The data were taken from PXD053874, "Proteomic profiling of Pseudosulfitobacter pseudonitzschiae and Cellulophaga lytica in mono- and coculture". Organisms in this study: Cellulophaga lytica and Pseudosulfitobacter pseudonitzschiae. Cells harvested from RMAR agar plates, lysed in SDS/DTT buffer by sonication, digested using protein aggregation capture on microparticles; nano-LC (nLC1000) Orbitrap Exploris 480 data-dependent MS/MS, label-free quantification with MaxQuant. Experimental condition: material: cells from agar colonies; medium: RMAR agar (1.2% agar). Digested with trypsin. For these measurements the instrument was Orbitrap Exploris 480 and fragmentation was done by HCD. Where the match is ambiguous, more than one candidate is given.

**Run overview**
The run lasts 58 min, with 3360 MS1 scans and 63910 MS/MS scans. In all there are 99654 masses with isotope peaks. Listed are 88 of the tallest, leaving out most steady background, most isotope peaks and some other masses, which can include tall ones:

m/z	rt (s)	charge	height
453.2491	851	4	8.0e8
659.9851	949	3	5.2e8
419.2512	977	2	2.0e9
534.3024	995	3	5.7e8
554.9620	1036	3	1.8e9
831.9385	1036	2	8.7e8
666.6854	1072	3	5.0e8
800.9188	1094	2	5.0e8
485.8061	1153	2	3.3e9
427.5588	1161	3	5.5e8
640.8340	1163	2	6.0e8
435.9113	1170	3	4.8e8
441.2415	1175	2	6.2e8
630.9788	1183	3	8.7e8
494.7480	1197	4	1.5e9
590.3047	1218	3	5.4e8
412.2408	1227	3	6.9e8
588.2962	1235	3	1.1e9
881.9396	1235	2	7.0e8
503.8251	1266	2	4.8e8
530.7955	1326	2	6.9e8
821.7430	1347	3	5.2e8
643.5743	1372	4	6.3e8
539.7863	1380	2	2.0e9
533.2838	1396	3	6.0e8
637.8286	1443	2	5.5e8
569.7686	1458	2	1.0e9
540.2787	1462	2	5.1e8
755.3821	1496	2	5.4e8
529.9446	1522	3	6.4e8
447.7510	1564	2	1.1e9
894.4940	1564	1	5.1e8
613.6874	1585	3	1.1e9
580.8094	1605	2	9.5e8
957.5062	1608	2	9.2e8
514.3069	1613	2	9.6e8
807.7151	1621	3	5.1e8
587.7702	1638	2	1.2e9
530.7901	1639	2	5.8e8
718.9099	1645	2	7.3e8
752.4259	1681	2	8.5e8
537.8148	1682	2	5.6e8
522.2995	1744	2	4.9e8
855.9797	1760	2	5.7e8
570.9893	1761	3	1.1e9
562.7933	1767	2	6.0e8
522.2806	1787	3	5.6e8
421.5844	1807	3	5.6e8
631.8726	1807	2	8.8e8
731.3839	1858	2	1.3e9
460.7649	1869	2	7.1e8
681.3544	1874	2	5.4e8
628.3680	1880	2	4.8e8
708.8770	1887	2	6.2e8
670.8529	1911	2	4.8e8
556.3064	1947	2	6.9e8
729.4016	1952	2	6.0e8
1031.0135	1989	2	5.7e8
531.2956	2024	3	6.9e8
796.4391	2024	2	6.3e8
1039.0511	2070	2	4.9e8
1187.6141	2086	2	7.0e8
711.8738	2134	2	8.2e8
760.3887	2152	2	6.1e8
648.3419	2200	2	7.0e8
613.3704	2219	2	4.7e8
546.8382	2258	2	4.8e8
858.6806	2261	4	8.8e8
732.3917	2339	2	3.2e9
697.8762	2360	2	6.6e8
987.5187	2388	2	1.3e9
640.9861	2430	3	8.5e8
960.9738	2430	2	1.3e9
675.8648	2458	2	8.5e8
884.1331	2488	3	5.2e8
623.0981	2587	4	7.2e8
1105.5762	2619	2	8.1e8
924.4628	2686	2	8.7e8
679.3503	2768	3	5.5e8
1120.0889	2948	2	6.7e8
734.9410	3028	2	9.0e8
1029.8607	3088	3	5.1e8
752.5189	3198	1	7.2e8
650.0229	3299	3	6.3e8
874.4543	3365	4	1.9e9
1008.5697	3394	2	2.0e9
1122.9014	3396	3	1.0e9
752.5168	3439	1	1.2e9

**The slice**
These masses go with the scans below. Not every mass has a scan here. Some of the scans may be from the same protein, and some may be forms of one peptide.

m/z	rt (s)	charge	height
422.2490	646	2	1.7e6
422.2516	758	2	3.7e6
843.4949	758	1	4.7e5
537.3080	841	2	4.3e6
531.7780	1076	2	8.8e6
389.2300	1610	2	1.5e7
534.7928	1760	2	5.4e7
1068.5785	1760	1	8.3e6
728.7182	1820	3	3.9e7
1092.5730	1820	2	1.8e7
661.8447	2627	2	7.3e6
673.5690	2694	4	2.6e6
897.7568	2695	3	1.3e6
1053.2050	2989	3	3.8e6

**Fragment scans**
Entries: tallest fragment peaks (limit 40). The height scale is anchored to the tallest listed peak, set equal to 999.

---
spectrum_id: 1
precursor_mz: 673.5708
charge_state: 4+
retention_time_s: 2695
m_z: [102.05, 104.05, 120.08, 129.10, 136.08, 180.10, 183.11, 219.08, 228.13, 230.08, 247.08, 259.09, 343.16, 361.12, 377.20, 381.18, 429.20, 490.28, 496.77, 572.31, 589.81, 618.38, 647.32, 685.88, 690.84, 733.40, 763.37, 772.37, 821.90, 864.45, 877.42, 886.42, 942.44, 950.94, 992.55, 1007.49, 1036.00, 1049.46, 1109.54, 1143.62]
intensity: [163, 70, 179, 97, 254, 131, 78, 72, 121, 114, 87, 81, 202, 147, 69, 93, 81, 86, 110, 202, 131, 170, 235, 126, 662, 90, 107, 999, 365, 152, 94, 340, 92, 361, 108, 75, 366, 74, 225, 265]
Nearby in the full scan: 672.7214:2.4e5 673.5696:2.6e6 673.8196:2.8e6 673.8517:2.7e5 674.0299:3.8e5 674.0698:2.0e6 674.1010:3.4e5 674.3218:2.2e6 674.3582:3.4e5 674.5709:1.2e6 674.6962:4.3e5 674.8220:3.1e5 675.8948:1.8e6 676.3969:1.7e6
Proposed sequence: INDMFGLEEVYSDADKMDKLMAR
Conf.: high
Fragment matches:
ion	m/z
imm E	102.05
imm M	104.05
imm F	120.08
imm Y	136.08
int(DM-CO)	219.08
b2	228.13
int(ND)	230.08
int(DM)	247.08
int(EE)	259.09
b3	343.16
int(NDM)	361.12
y3	377.20
int(GLEE)	429.20
y4	490.28
y8++	496.77
y10++	589.81
y5	618.38
y11++	647.32
y12++	690.84
y6	733.40
y13++	772.37
y14++	821.90
y7	864.45
y15-H2O++	877.42
y15++	886.42
y16-NH3++	942.44
y16++	950.94
y8	992.55
y17++	1007.49
y18++	1036.00
b9	1049.46
y19++	1109.54

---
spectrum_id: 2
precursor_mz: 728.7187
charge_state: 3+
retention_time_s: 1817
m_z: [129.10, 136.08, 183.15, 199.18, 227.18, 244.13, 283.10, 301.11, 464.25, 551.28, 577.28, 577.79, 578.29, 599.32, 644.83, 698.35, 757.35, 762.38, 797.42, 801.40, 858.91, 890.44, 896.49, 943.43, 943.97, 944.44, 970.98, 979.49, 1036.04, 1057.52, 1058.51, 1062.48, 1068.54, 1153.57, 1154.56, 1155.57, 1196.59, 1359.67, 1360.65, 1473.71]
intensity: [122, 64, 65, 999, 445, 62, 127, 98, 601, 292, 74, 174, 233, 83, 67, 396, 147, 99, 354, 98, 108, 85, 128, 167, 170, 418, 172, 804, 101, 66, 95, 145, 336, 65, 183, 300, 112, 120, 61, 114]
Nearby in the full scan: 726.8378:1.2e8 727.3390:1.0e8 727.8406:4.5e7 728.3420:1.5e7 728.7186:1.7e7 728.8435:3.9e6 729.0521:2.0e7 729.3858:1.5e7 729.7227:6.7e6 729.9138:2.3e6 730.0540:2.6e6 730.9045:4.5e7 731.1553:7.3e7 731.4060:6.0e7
Proposed sequence: IIAGLDKNYQGDVVFSPGYK
Conf.: high
Fragment matches:
ion	m/z
y1-H2O	129.10
imm Y	136.08
a2	199.18
b2	227.18
int(DK)	244.13
int(QGD)	301.11
y4	464.25
y5	551.28
b12++	644.83
y6	698.35
y7	797.42
y14++	801.40
y15++	858.91
y8	896.49
y17++	943.97
y18-NH3++	970.98
y18++	979.49
y19++	1036.04
y10	1068.54
y11	1196.59
y12	1359.67
y13	1473.71

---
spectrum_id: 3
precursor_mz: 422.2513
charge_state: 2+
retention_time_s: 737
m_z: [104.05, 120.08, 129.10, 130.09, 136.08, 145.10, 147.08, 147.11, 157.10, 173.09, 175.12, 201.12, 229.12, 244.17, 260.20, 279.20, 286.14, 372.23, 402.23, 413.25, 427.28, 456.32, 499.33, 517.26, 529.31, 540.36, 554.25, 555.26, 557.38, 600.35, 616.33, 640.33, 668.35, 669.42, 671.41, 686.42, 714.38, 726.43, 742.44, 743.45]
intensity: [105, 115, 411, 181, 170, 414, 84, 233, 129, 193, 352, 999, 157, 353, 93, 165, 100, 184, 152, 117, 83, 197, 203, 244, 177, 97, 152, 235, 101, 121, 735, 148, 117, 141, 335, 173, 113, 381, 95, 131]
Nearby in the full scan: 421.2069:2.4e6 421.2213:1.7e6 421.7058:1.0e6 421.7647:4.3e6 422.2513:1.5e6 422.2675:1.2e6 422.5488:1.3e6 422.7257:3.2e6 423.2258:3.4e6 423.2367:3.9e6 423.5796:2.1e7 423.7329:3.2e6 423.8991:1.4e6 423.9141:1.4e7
Proposed sequence: TANTPVLK
Conf.: high
Fragment matches:
ion	m/z
y1-H2O	129.10
y1-NH3	130.09
a2	145.10
y1	147.11
b2	173.09
y2	260.20
p-H2O++	413.25
y4	456.32
y6	671.41
y7	742.44

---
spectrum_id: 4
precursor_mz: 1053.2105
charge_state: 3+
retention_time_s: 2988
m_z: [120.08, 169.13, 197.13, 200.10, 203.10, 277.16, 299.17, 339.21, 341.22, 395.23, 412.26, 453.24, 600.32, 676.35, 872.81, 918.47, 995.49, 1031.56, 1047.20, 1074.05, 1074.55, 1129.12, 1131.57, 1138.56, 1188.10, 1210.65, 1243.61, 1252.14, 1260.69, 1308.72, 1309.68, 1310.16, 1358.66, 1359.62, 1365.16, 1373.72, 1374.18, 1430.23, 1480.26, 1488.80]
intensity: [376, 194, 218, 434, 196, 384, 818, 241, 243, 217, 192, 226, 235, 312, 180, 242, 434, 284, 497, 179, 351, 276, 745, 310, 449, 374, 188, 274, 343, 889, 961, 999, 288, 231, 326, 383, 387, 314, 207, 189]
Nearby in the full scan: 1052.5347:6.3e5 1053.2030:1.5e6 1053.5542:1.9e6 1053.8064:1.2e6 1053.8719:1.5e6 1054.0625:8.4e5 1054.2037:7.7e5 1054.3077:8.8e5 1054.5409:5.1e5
Proposed sequence: QAVLQDQIDASNAWELDTKLEIAMDALR
Conf.: fairly high
Fragment matches:
ion	m/z
b2	200.10
b3	299.17
int(VLQ)	341.22
b4-NH3	395.23
b4	412.26
y6	676.35
y8	918.47
y9	1031.56
p-H2O+++	1047.20
y19++	1074.05
y19++ isotope	1074.55
y20++	1131.57
y21++	1188.10
y22-NH3++	1243.61
y22++	1252.14
y11	1260.69
y24-NH3++	1365.16
y25++	1430.23
y13	1488.80

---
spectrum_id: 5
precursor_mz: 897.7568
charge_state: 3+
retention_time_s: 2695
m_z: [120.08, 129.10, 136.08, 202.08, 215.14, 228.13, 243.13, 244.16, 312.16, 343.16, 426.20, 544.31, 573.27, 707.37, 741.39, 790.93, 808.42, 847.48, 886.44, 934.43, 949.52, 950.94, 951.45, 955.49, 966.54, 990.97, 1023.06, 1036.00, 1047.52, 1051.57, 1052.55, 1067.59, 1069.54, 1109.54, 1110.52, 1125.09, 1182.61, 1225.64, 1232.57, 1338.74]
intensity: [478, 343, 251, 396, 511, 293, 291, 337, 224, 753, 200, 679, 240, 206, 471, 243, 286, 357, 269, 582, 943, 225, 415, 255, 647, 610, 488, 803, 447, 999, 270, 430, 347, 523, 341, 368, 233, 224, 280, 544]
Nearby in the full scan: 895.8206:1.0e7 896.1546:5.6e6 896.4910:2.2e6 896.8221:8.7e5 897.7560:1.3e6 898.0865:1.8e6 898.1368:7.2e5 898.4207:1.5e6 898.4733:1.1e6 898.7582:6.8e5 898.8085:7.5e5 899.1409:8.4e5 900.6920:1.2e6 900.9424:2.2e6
Same neutral mass as scan 1, at another charge and at about the same time. The peaks in common include that scan's b2, b3, y16++, y18++ and y19++.
Proposed sequence: INDMFGLEEVYSDADKMDKLMAR
Conf.: low
Fragment matches:
ion	m/z
imm F	120.08
imm Y	136.08
b2	228.13
b3	343.16
y16++	950.94
y16++ isotope	951.45
y18++	1036.00
y19++	1109.54
y21++	1232.57
Probably mixed in: ELSNFGFGFIEIGTLTPKPQTGNPK, charge 3, m/z 898.14; its peaks: b2 243.13, y2 244.16, y7 741.39, y9 966.54, y10 1067.59, y13 1338.74

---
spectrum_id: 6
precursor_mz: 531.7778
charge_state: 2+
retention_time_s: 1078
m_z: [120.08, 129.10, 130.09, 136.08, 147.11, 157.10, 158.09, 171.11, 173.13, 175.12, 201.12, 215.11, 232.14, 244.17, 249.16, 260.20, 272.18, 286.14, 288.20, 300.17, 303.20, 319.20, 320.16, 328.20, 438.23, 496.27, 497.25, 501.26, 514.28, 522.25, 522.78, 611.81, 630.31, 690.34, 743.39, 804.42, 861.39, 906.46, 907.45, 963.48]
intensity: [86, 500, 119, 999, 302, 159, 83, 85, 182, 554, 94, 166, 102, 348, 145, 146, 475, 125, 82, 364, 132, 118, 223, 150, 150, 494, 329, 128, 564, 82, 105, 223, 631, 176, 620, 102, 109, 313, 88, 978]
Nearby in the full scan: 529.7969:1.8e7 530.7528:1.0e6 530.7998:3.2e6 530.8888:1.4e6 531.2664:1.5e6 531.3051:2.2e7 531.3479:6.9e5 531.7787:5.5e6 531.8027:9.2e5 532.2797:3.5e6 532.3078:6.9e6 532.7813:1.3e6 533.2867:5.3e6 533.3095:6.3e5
Proposed sequence: VGYLEQEPK
Conf.: high
Fragment matches:
ion	m/z
a2	129.10
y1-NH3	130.09
imm Y	136.08
y1	147.11
b2	157.10
y2	244.17
b3	320.16
y4	501.26
y5	630.31
b6	690.34
y6	743.39
y7	906.46
y8	963.48

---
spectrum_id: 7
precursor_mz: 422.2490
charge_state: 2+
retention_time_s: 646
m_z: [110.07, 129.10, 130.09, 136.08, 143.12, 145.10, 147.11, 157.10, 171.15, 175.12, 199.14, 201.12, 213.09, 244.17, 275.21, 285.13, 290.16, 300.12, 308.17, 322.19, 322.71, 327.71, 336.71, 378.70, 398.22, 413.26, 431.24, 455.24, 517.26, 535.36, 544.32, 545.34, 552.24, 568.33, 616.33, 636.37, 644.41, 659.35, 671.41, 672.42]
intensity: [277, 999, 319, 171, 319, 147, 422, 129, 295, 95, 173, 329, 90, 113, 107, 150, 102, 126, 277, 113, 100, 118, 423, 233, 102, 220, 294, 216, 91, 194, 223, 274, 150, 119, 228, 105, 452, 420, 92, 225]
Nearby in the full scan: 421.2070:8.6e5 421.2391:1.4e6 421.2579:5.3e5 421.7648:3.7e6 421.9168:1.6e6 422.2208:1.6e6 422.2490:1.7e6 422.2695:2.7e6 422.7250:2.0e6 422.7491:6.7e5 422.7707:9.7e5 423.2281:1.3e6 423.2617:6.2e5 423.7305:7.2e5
Proposed sequence: TANTPVLK
Conf.: fairly high
Fragment matches:
ion	m/z
y1-H2O	129.10
y1-NH3	130.09
a2	145.10
y1	147.11
y6	671.41
Probably mixed in: GIHFIKK, charge 2, m/z 421.76; its peaks: y2 275.21, b3 308.17, b4 455.24, y4 535.36, b5 568.33, y5 672.42

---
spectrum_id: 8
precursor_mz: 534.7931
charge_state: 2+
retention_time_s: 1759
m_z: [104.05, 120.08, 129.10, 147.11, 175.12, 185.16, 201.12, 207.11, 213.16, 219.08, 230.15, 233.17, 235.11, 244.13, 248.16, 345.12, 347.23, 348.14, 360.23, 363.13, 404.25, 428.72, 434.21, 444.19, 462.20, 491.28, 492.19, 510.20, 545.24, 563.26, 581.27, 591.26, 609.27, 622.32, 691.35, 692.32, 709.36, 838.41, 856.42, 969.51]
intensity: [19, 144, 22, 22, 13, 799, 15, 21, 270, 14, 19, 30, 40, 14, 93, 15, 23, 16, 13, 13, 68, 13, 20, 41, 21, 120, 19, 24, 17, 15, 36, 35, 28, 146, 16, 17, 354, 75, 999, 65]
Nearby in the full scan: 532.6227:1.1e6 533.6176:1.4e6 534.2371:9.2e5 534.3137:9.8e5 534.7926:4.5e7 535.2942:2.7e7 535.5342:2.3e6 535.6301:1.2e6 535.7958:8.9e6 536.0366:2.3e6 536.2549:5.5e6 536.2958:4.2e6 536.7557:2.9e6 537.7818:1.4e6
Proposed sequence: VIFSMSGVTK
Conf.: high
Fragment matches:
ion	m/z
imm M	104.05
imm F	120.08
y1-H2O	129.10
y1	147.11
a2	185.16
int(VT)	201.12
int(FS-CO)	207.11
b2	213.16
int(SM)	219.08
y2-H2O	230.15
int(FS)	235.11
int(SGV)	244.13
y2	248.16
y3	347.23
b3	360.23
int(SMSG)	363.13
y4	404.25
y8++	428.72
y5	491.28
y6	622.32
y7	709.36
y8-H2O	838.41
y8	856.42
y9	969.51

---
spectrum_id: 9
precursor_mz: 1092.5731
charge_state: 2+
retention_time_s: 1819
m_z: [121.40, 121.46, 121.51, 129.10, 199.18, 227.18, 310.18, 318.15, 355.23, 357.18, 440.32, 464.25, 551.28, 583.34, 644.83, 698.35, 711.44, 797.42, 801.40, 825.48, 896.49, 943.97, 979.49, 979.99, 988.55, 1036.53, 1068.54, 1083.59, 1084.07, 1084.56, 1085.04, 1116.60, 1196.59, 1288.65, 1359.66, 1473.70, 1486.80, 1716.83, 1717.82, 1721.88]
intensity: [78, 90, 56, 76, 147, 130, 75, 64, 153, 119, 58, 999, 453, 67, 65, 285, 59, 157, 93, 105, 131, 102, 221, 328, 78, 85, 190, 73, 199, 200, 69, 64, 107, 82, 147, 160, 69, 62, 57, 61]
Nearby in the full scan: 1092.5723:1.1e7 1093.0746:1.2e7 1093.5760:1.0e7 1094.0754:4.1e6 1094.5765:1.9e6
The same neutral mass as scan 2, at another charge and at about the same time. Shared peaks include scan 2's y8, y10, y11, y12, y13, y14++, y17++ and y18++.
Proposed sequence: IIAGLDKNYQGDVVFSPGYK
Conf.: high
Fragment matches:
ion	m/z
y1-H2O	129.10
a2	199.18
b2	227.18
y2	310.18
int(PGY)	318.15
b4	355.23
int(AGLD)	357.18
y4	464.25
y5	551.28
b6	583.34
b12++	644.83
y6	698.35
b7	711.44
y7	797.42
y14++	801.40
b8	825.48
y8	896.49
y17++	943.97
y18++	979.49
y18++ isotope	979.99
b9	988.55
y10	1068.54
b10	1116.60
y11	1196.59
b12	1288.65
y12	1359.66
y13	1473.70
b14	1486.80
y15	1716.83

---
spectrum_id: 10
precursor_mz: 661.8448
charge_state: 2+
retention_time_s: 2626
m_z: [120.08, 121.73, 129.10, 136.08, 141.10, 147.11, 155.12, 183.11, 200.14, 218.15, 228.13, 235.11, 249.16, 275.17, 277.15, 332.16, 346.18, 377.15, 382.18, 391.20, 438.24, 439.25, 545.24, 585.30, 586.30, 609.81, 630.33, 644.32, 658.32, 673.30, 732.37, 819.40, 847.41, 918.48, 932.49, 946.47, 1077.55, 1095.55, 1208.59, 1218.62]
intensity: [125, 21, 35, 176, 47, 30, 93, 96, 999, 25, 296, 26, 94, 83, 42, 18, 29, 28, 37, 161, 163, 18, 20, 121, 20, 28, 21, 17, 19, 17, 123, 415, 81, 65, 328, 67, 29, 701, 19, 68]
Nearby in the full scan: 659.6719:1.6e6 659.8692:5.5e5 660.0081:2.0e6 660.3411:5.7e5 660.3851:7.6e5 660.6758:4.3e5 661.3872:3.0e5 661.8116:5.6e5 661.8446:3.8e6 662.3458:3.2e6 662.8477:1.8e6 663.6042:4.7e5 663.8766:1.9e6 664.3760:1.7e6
Proposed sequence: NIYLSFFYGAK
Conf.: high
Fragment matches:
ion	m/z
imm F	120.08
y1-H2O	129.10
imm Y	136.08
y1	147.11
a2	200.14
y2	218.15
b2	228.13
int(SF)	235.11
int(IY-CO)	249.16
y3	275.17
int(IY)	277.15
int(SFF)	382.18
b3	391.20
y4	438.24
int(SFFY)	545.24
y5	585.30
y6	732.37
y7	819.40
y8	932.49
y9-H2O	1077.55
y9	1095.55

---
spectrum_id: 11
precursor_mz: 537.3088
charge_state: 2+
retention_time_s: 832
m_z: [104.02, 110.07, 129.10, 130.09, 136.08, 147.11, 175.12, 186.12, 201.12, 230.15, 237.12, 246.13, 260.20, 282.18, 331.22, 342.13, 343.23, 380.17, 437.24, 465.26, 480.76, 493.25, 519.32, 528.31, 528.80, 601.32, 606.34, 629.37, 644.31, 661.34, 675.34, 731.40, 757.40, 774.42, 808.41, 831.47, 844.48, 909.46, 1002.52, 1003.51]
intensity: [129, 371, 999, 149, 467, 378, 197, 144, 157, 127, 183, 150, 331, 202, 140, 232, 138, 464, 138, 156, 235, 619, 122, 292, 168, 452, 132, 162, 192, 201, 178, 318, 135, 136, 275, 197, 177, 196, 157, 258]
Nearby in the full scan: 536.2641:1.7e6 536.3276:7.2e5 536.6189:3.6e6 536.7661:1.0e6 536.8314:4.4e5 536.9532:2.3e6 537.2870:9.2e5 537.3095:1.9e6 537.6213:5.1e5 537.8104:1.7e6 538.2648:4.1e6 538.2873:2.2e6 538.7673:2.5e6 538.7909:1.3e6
Proposed sequence: ISVLSGGERR
Conf.: high
Fragment matches:
ion	m/z
y1	175.12
b2	201.12
b3-H2O	282.18
y2	331.22
y9++	480.76
p-H2O++	528.31
y6-NH3	644.31
y6	661.34
y7-NH3	757.40
y7	774.42
Probably mixed in: HGGQIISEGKPEDLK, charge 3, m/z 536.62; its peaks: y1 147.11, y2 260.20, b4 380.17, b5 493.25, y5 601.32, b6 606.34, y9 1002.52

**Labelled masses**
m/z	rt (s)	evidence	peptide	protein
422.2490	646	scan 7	TANTPVLK	ettA
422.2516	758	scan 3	TANTPVLK	ettA
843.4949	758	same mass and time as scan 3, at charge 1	TANTPVLK	ettA
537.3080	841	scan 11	ISVLSGGERR	ettA
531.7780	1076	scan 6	VGYLEQEPK	ettA
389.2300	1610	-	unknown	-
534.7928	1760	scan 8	VIFSMSGVTK	ettA
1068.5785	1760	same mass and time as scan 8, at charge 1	VIFSMSGVTK	ettA
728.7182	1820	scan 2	IIAGLDKNYQGDVVFSPGYK	ettA
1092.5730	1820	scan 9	IIAGLDKNYQGDVVFSPGYK	ettA
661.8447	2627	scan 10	NIYLSFFYGAK	ettA
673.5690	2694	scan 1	INDMFGLEEVYSDADKMDKLMAR	ettA
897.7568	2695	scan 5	INDMFGLEEVYSDADKMDKLMAR (uncertain)	ettA, if the peptide is right
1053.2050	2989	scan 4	QAVLQDQIDASNAWELDTKLEIAMDALR	ettA

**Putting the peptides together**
- Scans 1, 2, 3, 4, 6, 7, 8, 9, 10 and 11: 8 peptides of Energy-dependent translational throttle protein EttA (ettA, F0RAF7). These scans cover residues 7-16, 20-38, 55-83, 111-161 and 169-178 of its 563 residues. Scan 5 may belong here too.